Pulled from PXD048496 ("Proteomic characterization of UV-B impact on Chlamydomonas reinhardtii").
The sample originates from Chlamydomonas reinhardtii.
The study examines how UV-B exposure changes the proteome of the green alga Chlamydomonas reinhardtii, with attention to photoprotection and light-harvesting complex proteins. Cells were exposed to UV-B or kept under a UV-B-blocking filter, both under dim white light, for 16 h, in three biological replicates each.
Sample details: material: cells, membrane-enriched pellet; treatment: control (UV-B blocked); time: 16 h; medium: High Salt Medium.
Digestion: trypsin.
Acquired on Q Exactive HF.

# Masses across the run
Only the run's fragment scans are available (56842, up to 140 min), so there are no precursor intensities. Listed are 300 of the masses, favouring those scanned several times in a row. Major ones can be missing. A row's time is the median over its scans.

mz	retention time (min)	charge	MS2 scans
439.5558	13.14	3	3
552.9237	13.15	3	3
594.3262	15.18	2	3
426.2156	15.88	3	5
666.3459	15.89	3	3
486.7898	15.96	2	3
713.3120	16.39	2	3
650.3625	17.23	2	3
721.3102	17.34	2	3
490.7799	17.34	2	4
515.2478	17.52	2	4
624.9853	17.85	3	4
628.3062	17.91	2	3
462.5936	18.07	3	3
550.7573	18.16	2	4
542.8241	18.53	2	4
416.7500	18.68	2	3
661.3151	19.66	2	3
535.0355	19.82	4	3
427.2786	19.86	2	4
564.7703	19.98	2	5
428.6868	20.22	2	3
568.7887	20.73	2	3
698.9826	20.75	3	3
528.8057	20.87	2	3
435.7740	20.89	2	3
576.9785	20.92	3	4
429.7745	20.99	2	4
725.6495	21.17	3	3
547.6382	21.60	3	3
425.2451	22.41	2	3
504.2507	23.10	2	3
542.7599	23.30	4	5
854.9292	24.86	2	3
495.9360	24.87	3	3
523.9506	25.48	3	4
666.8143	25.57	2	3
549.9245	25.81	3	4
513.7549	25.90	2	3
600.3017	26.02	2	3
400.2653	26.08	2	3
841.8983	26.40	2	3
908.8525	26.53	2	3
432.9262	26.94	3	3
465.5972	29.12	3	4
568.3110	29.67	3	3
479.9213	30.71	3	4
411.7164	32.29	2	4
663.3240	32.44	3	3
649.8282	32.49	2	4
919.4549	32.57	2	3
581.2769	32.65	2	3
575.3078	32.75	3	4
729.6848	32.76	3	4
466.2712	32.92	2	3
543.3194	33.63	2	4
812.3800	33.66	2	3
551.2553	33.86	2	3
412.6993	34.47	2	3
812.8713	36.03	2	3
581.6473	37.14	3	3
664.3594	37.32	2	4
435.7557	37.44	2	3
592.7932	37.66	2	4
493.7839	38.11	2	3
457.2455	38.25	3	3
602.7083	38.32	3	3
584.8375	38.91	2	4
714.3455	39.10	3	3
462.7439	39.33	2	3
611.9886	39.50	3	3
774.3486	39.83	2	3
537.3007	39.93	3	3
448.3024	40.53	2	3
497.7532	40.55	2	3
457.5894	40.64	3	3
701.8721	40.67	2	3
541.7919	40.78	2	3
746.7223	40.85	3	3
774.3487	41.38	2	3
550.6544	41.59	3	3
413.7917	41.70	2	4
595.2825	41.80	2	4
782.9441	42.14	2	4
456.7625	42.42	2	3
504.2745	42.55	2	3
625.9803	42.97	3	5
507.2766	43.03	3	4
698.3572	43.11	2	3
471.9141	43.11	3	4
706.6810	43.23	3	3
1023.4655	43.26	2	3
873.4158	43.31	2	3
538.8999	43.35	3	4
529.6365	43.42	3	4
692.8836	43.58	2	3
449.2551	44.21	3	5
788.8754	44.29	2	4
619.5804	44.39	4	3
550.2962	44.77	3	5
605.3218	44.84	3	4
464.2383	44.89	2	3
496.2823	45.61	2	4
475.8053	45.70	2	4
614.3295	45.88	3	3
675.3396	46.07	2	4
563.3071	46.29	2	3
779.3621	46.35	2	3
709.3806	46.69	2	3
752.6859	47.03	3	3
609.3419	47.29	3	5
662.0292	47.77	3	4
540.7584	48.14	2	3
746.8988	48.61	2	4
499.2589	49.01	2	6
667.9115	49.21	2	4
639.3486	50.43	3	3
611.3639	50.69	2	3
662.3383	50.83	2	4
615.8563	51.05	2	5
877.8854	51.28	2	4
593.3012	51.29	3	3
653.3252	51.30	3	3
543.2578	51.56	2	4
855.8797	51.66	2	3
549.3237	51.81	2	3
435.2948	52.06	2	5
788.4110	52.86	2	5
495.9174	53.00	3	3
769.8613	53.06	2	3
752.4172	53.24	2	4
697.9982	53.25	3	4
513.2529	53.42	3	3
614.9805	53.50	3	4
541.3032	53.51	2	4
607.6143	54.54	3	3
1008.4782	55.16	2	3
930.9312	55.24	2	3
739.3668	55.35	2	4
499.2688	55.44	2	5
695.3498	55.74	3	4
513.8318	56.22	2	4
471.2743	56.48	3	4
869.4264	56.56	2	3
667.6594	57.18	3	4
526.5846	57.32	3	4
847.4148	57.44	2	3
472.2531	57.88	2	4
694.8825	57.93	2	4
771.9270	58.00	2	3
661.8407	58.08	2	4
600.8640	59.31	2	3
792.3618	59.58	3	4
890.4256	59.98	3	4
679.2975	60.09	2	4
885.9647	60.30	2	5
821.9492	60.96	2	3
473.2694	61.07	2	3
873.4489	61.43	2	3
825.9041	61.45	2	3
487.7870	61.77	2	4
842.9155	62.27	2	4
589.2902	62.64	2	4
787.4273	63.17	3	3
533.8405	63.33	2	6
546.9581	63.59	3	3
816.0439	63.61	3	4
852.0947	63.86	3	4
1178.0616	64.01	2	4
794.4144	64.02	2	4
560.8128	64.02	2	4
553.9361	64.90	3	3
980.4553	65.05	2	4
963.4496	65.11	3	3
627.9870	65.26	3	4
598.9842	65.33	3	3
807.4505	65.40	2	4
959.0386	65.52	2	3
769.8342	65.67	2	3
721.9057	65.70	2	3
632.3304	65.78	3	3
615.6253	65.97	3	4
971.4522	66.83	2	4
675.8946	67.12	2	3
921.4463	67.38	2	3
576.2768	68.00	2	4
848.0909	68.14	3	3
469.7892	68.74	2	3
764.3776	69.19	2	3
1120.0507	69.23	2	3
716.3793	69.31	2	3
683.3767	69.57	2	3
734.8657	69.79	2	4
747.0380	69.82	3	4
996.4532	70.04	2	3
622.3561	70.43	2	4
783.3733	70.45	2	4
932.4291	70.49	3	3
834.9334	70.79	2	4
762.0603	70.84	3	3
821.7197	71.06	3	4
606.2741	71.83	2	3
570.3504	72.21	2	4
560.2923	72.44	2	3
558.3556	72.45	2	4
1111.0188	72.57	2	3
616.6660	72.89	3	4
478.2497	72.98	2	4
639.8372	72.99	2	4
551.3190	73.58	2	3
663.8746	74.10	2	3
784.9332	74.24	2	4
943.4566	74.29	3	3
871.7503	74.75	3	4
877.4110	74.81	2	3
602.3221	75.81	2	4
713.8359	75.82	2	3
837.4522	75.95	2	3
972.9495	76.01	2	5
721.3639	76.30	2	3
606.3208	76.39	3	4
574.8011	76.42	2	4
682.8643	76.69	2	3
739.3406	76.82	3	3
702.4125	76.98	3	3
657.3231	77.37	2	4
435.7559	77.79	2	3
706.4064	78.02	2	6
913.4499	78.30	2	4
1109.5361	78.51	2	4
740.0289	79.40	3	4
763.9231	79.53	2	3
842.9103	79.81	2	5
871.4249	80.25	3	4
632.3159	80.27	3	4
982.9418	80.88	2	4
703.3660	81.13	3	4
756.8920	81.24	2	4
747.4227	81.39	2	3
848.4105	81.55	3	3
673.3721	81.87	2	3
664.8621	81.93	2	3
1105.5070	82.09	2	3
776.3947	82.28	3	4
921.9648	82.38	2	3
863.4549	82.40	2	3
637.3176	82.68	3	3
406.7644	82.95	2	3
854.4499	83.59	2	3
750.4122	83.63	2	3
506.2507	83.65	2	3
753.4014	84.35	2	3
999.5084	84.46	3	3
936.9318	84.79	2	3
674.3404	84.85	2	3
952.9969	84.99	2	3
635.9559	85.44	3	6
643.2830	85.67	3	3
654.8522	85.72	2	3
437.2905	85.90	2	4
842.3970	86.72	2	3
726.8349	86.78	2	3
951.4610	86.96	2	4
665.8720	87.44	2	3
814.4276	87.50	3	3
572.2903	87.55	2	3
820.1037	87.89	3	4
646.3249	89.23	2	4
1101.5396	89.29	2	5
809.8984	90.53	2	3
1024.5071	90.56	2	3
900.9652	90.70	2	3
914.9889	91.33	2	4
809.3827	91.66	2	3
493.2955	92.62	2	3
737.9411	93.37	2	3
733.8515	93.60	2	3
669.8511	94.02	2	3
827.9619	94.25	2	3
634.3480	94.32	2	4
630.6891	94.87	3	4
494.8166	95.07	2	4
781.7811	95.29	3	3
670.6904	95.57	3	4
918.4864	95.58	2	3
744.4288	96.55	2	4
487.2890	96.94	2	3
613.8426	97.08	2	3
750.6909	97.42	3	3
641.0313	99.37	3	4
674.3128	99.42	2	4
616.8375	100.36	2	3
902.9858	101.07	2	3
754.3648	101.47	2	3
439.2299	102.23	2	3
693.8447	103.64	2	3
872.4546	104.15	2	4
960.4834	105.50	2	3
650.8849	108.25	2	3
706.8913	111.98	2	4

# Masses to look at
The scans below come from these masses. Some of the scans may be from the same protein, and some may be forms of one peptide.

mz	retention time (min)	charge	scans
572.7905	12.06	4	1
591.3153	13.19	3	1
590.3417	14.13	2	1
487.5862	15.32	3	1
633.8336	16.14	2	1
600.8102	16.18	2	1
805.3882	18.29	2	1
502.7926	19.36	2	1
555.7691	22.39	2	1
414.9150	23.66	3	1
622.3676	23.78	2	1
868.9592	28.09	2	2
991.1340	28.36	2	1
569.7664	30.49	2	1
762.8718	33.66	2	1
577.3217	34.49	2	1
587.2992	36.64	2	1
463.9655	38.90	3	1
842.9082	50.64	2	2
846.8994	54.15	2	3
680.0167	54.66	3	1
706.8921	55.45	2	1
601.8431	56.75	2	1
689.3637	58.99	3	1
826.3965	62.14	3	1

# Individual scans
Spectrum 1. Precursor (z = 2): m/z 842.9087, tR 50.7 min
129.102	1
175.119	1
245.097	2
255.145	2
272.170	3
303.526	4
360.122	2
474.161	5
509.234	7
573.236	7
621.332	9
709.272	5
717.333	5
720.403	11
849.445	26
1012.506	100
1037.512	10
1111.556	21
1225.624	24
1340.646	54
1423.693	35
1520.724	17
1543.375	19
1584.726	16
Call: VPM[Oxidation]DNVYEVFTTPR isolated at M+1
Chance of being right: 99%
Explained peaks: y1 +R 175.12, y2 +P 272.17, y5 +FTT 621.33, y6 +V 720.40, y7 +E 849.45, y8 +Y 1012.51, y10 +NV 1225.62, y11 +D 1340.65, y13 +PM[Oxidation] 1584.73, b5 573.24, y2-NH3 255.15, b5-CH4SO 509.23, int PM[Oxidation] 245.10, int PM[Oxidation]D 360.12, int PM[Oxidation]DN 474.16

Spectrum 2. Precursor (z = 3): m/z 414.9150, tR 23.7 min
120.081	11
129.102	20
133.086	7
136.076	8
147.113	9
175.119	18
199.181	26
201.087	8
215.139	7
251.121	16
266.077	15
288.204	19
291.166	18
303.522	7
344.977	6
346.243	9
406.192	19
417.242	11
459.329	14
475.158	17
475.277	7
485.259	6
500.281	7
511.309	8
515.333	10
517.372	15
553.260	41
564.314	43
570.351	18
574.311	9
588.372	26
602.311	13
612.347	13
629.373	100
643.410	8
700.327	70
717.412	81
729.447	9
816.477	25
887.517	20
Call: LIEAVEELKAK
Chance of being right: 99%
Explained peaks: y1 +K 147.11, y3 +KA 346.24, y4 +L 459.33, y5 +E 588.37, y6 +E 717.41, y7 +V 816.48, y8 +A 887.52, y1-H2O 129.10, y5-H2O 570.35, y9-NH3^2+ 500.28, a2 199.18

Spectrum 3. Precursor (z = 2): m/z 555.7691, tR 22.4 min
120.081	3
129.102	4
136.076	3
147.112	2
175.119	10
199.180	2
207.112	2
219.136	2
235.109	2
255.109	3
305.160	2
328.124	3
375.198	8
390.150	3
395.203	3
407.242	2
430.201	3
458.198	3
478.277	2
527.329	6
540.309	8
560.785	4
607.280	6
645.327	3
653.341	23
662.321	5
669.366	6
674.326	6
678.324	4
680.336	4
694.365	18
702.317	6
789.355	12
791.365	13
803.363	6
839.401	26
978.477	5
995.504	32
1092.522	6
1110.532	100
Call: DRGEPFSFR
Chance of being right: 99%
Explained peaks: y1 +R 175.12, y5 653.34, y7 +GE 839.40, y8 +R 995.50, b4 458.20, b6 +PF 702.32, b7 +S 789.36, y2-NH3 305.16, y8-NH3 978.48, b2-NH3 255.11, a4 430.20, a6 674.33, precursor 1110.53, F immonium 120.08

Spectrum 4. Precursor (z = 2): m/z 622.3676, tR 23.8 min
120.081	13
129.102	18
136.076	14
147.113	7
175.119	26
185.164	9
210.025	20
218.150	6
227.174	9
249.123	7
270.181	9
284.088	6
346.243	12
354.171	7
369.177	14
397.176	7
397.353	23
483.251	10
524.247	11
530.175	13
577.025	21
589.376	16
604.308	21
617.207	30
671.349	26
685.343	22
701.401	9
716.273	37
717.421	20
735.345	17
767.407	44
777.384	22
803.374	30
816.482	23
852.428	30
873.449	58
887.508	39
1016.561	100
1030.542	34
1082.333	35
Call: LIEAVEELKAK isolated at M+1
Chance of being right: 99%
Explained peaks: y1 +K 147.11, y2 +A 218.15, y3 +K 346.24, y6 +EEL 717.42, y7 +V 816.48, y8 +A 887.51, y9 +E 1016.56, b2 +LI 227.17, y1-H2O 129.10

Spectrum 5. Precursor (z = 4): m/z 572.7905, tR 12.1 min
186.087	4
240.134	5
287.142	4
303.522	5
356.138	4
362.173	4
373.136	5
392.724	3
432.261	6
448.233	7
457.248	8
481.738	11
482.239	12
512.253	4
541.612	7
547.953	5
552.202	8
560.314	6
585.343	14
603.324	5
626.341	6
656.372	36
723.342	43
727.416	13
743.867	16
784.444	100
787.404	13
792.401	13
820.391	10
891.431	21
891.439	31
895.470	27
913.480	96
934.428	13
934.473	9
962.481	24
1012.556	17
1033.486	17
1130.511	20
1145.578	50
Call: GAGEPERGPGEPAAVEGAAGRPAGK
Chance of being right: 90%
Explained peaks: y6 585.34, y7 +A 656.37, y8 +A 727.42, y9 +G 784.44, y9^2+ 392.72, y10 +E 913.48, y10^2+ 457.25, y11 +V 1012.56, y14^2+ +PAA 626.34, b3 +GAG 186.09, y10-H2O 895.47, y10-H2O^2+ 448.23, y18-H2O^2+ 787.40, int PAA 240.13

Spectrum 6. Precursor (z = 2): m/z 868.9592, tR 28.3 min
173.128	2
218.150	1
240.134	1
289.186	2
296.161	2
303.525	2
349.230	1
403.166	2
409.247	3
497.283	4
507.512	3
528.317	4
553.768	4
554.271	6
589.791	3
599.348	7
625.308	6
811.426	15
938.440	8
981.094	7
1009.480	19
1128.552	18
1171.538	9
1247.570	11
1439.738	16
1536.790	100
Call: LSPPTITDTPDAPAAAAK
Chance of being right: 90%
Explained peaks: y2 +AK 218.15, y3 +A 289.19, y6 +PAA 528.32, y7 +A 599.35, y9 +PD 811.43, y12 +TDT 1128.55, y15 +PTI 1439.74, y16 +P 1536.79, a2 173.13, int APA 240.13, int PPT 296.16, int PPTI 409.25

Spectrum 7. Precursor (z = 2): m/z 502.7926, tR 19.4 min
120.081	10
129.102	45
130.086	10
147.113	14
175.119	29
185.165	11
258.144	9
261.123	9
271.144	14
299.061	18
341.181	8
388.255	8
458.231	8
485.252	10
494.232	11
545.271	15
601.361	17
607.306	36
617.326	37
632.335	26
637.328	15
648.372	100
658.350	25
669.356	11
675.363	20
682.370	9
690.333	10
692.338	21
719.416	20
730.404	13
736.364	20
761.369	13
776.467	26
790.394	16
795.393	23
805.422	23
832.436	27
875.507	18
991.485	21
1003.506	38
Call: [Formyl]-SIKPYLQK
Chance of being right: 85%
Explained peaks: y1 +K 147.11, y3 +LQ 388.26, y5 +PY 648.37, y6 +K 776.47, b5 617.33, y1-H2O 129.10, y1-NH3 130.09, y2-NH3 258.14

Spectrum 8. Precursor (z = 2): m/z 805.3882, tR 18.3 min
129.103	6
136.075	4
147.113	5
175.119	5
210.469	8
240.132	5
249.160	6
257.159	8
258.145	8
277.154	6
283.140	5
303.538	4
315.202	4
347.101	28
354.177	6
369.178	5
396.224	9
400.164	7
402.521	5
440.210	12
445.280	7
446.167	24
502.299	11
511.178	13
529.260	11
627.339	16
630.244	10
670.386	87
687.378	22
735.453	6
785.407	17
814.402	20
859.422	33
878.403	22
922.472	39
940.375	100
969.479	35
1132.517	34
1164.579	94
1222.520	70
Call: [Formyl]-TC[Carbamidomethyl]GVIEHDPAGGIQK
Chance of being right: 90%
Explained peaks: y1 +K 147.11, y4 +GIQ 445.28, y5 +G 502.30, y7 +PA 670.39, y8 +D 785.41, y9 +H 922.47, y11 +IE 1164.58, b3 +[Formyl]-TC[Carbamidomethyl]G 347.10, b4 +V 446.17, b8 940.38, b12 1222.52, y1-H2O 129.10, y2-H2O 257.16, y2-NH3 258.15, int PAGG 283.14, int PAGGI 396.22

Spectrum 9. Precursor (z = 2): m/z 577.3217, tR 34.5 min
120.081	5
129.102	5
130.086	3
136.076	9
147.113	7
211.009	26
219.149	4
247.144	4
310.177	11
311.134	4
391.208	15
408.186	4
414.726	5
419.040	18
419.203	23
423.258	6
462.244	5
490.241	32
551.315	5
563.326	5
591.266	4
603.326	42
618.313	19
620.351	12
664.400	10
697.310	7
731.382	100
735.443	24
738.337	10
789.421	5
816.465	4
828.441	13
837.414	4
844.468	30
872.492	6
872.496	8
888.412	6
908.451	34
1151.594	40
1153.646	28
Call: [Gln->pyro-Glu]-QVAHALQLYK
Chance of being right: 99%
Explained peaks: y1 +K 147.11, y2 +Y 310.18, y3 +L 423.26, y4 +Q 551.32, y5 +L 664.40, y6 +A 735.44, y7 +H 872.50, b4 419.20, b5 +A 490.24, b6 +L 603.33, b7 +Q 731.38, b8 +L 844.47, y1-H2O 129.10, y1-NH3 130.09, a4 391.21, a5 462.24, Y immonium 136.08

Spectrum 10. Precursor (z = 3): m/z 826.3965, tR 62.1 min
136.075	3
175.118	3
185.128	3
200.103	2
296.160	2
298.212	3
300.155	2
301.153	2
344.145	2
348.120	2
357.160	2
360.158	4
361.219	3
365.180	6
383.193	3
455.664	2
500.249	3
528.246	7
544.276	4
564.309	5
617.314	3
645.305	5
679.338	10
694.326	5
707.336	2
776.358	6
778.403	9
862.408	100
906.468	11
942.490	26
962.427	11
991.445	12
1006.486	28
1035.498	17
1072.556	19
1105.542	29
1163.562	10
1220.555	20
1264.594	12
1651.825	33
Call: AQTAQAQYSTYTQEQVDEIFR
Chance of being right: 90%
Explained peaks: y1 +R 175.12, y4 +EIF 564.31, y5 +D 679.34, y6 +V 778.40, y7 +Q 906.47, y8 +E 1035.50, y9 +Q 1163.56, y10 +T 1264.59, b2 +AQ 200.10, b3 +T 301.15, b5 +AQ 500.25, b8 +AQY 862.41, int VDE 344.15, Y immonium 136.08

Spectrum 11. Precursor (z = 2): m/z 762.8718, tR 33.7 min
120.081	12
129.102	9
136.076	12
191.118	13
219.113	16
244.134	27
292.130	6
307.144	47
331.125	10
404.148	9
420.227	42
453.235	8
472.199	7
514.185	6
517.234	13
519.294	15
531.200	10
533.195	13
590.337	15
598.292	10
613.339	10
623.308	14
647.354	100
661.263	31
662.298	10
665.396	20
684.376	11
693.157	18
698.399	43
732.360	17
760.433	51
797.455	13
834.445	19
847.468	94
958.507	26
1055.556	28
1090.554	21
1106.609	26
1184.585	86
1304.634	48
Call: FATDNESIGAVIC[Carbamidomethyl]K
Chance of being right: 99%
Explained peaks: y2 +C[Carbamidomethyl]K 307.14, y3 +I 420.23, y4 +V 519.29, y5 +A 590.34, y6 +G 647.35, y7 +I 760.43, y8 +S 847.47, y10 +NE 1090.55, b2 +FA 219.11, y1-H2O 129.10, y9-H2O 958.51, a2 191.12, int TDN 331.13, F immonium 120.08

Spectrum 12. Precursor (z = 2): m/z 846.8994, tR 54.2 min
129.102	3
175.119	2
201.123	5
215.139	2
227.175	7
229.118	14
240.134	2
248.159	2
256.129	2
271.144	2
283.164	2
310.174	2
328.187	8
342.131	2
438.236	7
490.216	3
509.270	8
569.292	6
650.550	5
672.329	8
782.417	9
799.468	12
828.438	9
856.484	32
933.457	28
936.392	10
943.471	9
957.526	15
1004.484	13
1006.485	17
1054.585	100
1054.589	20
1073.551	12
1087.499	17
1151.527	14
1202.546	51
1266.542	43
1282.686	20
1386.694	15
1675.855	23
Call: DLVVDM[Oxidation]ANFYAQYK
Chance of being right: 99%
Explained peaks: y2 +YK 310.17, y3 +Q 438.24, y4 +A 509.27, y5 +Y 672.33, y7 +NF 933.46, y8 +A 1004.48, y9 +M[Oxidation] 1151.53, y10 +D 1266.54, b2 +DL 229.12, b3 +V 328.19, y1-H2O 129.10, y10-CH4SO 1202.55, a2 201.12

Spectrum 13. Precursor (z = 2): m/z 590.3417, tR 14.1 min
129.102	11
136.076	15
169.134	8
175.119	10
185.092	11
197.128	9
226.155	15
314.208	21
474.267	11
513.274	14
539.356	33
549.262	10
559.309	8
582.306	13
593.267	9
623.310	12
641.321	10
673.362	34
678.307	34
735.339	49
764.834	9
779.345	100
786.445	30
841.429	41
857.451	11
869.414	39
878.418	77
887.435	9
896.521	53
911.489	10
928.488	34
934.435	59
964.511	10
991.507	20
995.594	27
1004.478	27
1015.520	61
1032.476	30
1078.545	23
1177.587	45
Call: SPVTQQPKPVV
Chance of being right: 99%
Explained peaks: y3 +PVV 314.21, y5 +PK 539.36, y8 +TQQ 896.52, y9 +V 995.59, b2 +SP 185.09, b5 +VTQ 513.27, b6 +Q 641.32, b6-H2O 623.31

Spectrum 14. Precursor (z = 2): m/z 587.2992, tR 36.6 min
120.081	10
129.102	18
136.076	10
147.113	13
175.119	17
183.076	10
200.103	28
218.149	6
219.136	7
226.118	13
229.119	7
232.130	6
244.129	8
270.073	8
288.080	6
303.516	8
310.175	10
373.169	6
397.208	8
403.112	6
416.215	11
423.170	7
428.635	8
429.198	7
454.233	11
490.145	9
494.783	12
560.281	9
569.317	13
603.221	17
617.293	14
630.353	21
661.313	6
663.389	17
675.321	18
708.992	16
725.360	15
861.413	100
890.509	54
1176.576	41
Call: AQIPFYGSYK
Chance of being right: 99%
Explained peaks: y1 +K 147.11, y2 +Y 310.18, y3 +S 397.21, y4 +G 454.23, y5 +Y 617.29, y7 +PF 861.41, b2 +AQ 200.10, y1-H2O 129.10, b2-NH3 183.08, F immonium 120.08, Y immonium 136.08

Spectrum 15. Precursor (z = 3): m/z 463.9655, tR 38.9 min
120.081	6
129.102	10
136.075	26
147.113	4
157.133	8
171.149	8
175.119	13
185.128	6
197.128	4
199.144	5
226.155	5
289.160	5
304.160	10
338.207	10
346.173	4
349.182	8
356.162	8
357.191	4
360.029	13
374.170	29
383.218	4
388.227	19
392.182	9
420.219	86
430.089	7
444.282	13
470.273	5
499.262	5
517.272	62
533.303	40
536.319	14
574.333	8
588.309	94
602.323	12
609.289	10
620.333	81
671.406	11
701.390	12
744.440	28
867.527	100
Call: VVVPKPVNLPSLK
Chance of being right: 90%
Explained peaks: y1 +K 147.11, y4 +PSL 444.28, y6 +NL 671.41, y8 +PV 867.53, b2 +VV 199.14, y1-H2O 129.10, a2 171.15

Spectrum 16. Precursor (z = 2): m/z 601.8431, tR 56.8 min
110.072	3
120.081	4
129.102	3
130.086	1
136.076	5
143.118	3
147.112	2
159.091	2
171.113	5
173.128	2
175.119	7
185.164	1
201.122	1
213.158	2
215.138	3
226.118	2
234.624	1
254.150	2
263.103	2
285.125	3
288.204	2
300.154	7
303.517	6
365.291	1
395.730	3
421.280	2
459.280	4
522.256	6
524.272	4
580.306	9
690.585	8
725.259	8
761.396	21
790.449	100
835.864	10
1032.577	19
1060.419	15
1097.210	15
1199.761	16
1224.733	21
Call: VAELPIELYR
Chance of being right: 98%
Explained peaks: y1 +R 175.12, y4 +ELY 580.31, y6 +PI 790.45, y6^2+ 395.73, y8 +EL 1032.58, b2 +VA 171.11, b3 +E 300.15, a2 143.12, Y immonium 136.08

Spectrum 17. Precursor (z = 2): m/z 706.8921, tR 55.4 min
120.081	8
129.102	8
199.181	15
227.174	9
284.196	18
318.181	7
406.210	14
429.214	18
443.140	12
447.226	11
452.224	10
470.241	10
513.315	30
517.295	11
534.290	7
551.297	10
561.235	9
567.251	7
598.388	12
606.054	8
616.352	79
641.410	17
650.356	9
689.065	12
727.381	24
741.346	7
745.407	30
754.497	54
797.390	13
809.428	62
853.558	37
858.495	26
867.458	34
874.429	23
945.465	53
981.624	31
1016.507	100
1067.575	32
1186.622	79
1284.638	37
Call: LLGLAAEEPLC[Carbamidomethyl]VK
Chance of being right: 99%
Explained peaks: y3 +C[Carbamidomethyl]VK 406.21, y5 +PL 616.35, y7 +EE 874.43, y8 +A 945.47, y9 +A 1016.51, y11 +GL 1186.62, y12^2+ +L 650.36, b2 +LL 227.17, b3 +G 284.20, y1-H2O 129.10, y6-H2O 727.38, y7-NH3^2+ 429.21, a2 199.18, int PLC[Carbamidomethyl]V 470.24

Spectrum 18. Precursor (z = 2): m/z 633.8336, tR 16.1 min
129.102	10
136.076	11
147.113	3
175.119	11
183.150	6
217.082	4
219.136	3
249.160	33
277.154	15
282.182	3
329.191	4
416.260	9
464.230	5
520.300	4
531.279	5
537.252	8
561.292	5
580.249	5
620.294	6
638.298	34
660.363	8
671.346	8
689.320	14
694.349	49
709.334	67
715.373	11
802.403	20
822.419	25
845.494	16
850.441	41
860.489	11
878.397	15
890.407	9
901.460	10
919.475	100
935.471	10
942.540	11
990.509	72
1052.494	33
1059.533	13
Call: YIAPIATSESSK
Chance of being right: 99%
Explained peaks: y1 +K 147.11, y5 537.25, y6 +T 638.30, y7 +A 709.33, y8 +I 822.42, y9 +P 919.48, y10 +A 990.51, b2 +YI 277.15, y1-H2O 129.10, y6-H2O 620.29, y9-H2O 901.46, a2 249.16, int SE 217.08, int IAP 282.18, Y immonium 136.08

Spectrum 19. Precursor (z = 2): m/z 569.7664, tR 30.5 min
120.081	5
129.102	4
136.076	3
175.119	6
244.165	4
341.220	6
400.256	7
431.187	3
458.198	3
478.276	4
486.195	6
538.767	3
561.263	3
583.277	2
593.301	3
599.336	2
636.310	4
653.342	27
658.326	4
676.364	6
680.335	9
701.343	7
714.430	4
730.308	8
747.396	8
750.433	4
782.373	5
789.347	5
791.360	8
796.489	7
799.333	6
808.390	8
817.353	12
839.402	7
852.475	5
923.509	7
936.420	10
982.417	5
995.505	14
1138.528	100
Compared with scan 3, this peptide measures about 27.99 Da heavier. Shared peaks include that scan's y1, y5, y7 and y8. Shifted by that mass: scan 3's b4 to 486.20, b6 to 730.31, b7 to 817.35.
Call: [Formyl]-DRGEPFSFR
Chance of being right: 75%
Explained peaks: y1 +R 175.12, y5 653.34, y6 +E 782.37, y7 +G 839.40, y8 +R 995.51, b4 486.20, b6 +PF 730.31, b7 +S 817.35, y5-NH3 636.31, b7-H2O 799.33, a4 458.20, precursor-NH3^2+ 561.26, precursor 1138.53, F immonium 120.08

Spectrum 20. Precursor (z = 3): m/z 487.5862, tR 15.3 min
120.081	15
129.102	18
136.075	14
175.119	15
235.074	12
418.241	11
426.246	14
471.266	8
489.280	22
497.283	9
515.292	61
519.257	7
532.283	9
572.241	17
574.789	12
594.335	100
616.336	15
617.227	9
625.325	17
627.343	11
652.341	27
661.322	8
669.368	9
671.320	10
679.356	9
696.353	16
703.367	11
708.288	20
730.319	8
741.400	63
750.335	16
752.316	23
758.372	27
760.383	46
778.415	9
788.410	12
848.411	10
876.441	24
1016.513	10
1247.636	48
Call: unidentified

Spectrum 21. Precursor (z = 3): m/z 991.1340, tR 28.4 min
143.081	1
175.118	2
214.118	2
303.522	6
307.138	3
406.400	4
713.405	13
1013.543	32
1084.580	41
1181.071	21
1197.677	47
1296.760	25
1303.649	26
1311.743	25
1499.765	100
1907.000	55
Call: AAAC[Carbamidomethyl]TAC[Carbamidomethyl]GDDAPAAAGDGAVLAGTAAAAGGGRPK isolated at M+1
Chance of being right: 60%
Explained peaks: y8 713.41, y12 1013.54, y13 +A 1084.58, y14 +L 1197.68, y23 1907.00, b2 +AA 143.08, b3 +A 214.12

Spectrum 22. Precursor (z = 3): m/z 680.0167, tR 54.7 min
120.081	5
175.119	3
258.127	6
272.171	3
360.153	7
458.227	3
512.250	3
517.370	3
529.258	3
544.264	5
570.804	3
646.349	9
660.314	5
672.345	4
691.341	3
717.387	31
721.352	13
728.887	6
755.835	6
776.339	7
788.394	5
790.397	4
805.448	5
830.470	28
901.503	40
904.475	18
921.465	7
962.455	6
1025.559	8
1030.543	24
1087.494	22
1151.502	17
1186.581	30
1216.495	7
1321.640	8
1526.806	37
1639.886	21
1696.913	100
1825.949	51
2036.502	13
Call: DPEGLALRPELGAAC[Carbamidomethyl]ELAR
Chance of being right: 90%
Explained peaks: y1 +R 175.12, y7 790.40, y11 1186.58, y14 +ALR 1526.81, y15 +L 1639.89, y16 +G 1696.91, y17 +E 1825.95, y17-H2O^2+ 904.48

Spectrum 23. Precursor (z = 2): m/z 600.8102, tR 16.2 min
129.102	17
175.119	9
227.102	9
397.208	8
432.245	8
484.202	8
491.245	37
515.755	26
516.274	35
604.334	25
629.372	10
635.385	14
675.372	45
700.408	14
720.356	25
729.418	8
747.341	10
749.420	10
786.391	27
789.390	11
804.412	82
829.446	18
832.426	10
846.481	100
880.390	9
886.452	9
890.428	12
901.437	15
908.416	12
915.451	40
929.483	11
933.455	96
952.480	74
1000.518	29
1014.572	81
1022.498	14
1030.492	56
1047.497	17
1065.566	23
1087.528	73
Call: IGPEEALSQEK
Chance of being right: 99%
Explained peaks: y4 491.25, y5 +L 604.33, y6 +A 675.37, y7 +E 804.41, y8 +E 933.46, y9 +P 1030.49, y9^2+ 515.76, y10 +G 1087.53, b4 397.21, y1-H2O 129.10, y7-H2O 786.39, y8-H2O 915.45, int PE 227.10

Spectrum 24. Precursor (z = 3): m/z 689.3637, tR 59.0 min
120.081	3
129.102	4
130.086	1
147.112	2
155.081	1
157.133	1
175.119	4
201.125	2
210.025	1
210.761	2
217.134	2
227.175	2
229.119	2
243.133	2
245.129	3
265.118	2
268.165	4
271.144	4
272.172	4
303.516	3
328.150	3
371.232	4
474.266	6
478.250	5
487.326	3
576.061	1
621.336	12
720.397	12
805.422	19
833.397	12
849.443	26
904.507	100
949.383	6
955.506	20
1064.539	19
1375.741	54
Call: ILRVPM[Oxidation]DNVYEVFTTPR
Chance of being right: 99%
Explained peaks: y1 +R 175.12, y2 +P 272.17, y4 +TT 474.27, y5 +F 621.34, y6 +V 720.40, y7 +E 849.44, b2 +IL 227.18, b8 955.51, b8^2+ 478.25, y14-H2O^2+ 833.40, F immonium 120.08

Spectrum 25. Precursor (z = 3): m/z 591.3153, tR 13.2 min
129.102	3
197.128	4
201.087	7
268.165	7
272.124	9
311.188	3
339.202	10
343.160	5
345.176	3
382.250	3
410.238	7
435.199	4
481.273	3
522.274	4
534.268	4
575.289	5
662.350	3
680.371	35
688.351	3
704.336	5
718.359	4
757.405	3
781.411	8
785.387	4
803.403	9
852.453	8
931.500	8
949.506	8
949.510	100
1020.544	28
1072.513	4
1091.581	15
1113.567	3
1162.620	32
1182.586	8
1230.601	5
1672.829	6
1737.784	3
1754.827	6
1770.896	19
Call: AEAAAPVAAAPATPHAEVK
Chance of being right: 99%
Explained peaks: y6 680.37, y7 +T 781.41, y8 +A 852.45, y9 +P 949.51, y10 +A 1020.54, y11 +A 1091.58, y12 +A 1162.62, b2 +AE 201.09, b3 +A 272.12, b4 +A 343.16, y1-H2O 129.10, y9-H2O 931.50, int PV 197.13, int APV 268.17, int AAPV 339.20, int PVAAA 410.24, int PHAE 435.20, int PHAEV 534.27, int PATPHA 575.29

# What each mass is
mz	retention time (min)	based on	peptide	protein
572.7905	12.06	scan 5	GAGEPERGPGEPAAVEGAAGRPAGK	Uncharacterized protein (A0A2K3DDS6)
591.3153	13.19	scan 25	AEAAAPVAAAPATPHAEVK	adhE
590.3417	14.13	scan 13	SPVTQQPKPVV	Uncharacterized protein (A0A2K3D6U6)
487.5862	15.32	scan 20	not assigned	-
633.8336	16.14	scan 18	YIAPIATSESSK	Uncharacterized protein (A0A2K3DDA3)
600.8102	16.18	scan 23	IGPEEALSQEK	adhE
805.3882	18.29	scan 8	[Formyl]-TC[Carbamidomethyl]GVIEHDPAGGIQK	adhE
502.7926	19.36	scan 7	[Formyl]-SIKPYLQK	Succinate dehydrogenase [ubiquinone] iron-sulfur subunit, mitochondrial (A8HX04)
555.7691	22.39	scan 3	DRGEPFSFR	peptidylprolyl isomerase (A8HUK0)
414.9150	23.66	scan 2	LIEAVEELKAK	adhE
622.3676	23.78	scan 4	LIEAVEELKAK isolated at M+1	adhE
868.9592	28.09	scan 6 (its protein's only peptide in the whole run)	LSPPTITDTPDAPAAAAK	Uncharacterized protein (A0A2K3DMN9) (rests on one peptide)
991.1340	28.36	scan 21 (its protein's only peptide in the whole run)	AAAC[Carbamidomethyl]TAC[Carbamidomethyl]GDDAPAAAGDGAVLAGTAAAAGGGRPK isolated at M+1 (uncertain)	Pseudouridine synthase I TruA alpha/beta domain-containing protein (A0A2K3DVV0), if the peptide is right (rests on one peptide)
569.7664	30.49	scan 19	[Formyl]-DRGEPFSFR (uncertain)	peptidylprolyl isomerase (A8HUK0), if the peptide is right
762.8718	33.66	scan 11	FATDNESIGAVIC[Carbamidomethyl]K	UspA domain-containing protein (A8IXZ2)
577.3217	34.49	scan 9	[Gln->pyro-Glu]-QVAHALQLYK	Uncharacterized protein (A0A2K3CYB4)
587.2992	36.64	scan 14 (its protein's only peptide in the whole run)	AQIPFYGSYK	Signal recognition particle 54 kDa protein (A8HS79) (rests on one peptide)
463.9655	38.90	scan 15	VVVPKPVNLPSLK	BAT2 N-terminal domain-containing protein (A0A2K3E5P4)
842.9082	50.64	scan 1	VPM[Oxidation]DNVYEVFTTPR isolated at M+1	Uncharacterized protein (A0A2K3CYB4)
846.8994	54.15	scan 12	DLVVDM[Oxidation]ANFYAQYK	Succinate dehydrogenase [ubiquinone] iron-sulfur subunit, mitochondrial (A8HX04)
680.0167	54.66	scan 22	DPEGLALRPELGAAC[Carbamidomethyl]ELAR	Uncharacterized protein (A0A2K3DDA3)
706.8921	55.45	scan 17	LLGLAAEEPLC[Carbamidomethyl]VK	Terpene cyclase/mutase family member (A0A2K3E5J2)
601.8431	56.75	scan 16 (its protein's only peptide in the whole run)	VAELPIELYR	Uncharacterized protein (A0A2K3CYX2) (rests on one peptide)
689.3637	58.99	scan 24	ILRVPM[Oxidation]DNVYEVFTTPR	Uncharacterized protein (A0A2K3CYB4)
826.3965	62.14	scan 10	AQTAQAQYSTYTQEQVDEIFR	adhE

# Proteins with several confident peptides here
- Scans 1, 9 and 24: 3 peptides of Uncharacterized protein (CHLRE_14g625750v5, A0A2K3CYB4). These scans cover residues 126-142 and 160-169 of its 332 residues.
- Scans 2, 4, 8, 10, 23 and 25: 5 peptides of alcohol dehydrogenase (adhE, Q1RS84). These scans cover residues 54-72, 93-113, 162-176, 403-413 and 870-880 of its 954 residues.
- Scans 7 and 12: 2 peptides of Succinate dehydrogenase [ubiquinone] iron-sulfur subunit, mitochondrial (CHLRE_06g264200v5, A8HX04). These scans cover residues 155-176 of its 291 residues.
- Scans 18 and 22: 2 peptides of Uncharacterized protein (CHLRE_09g394350v5, A0A2K3DDA3). These scans cover residues 360-371 and 1175-1193 of its 1778 residues.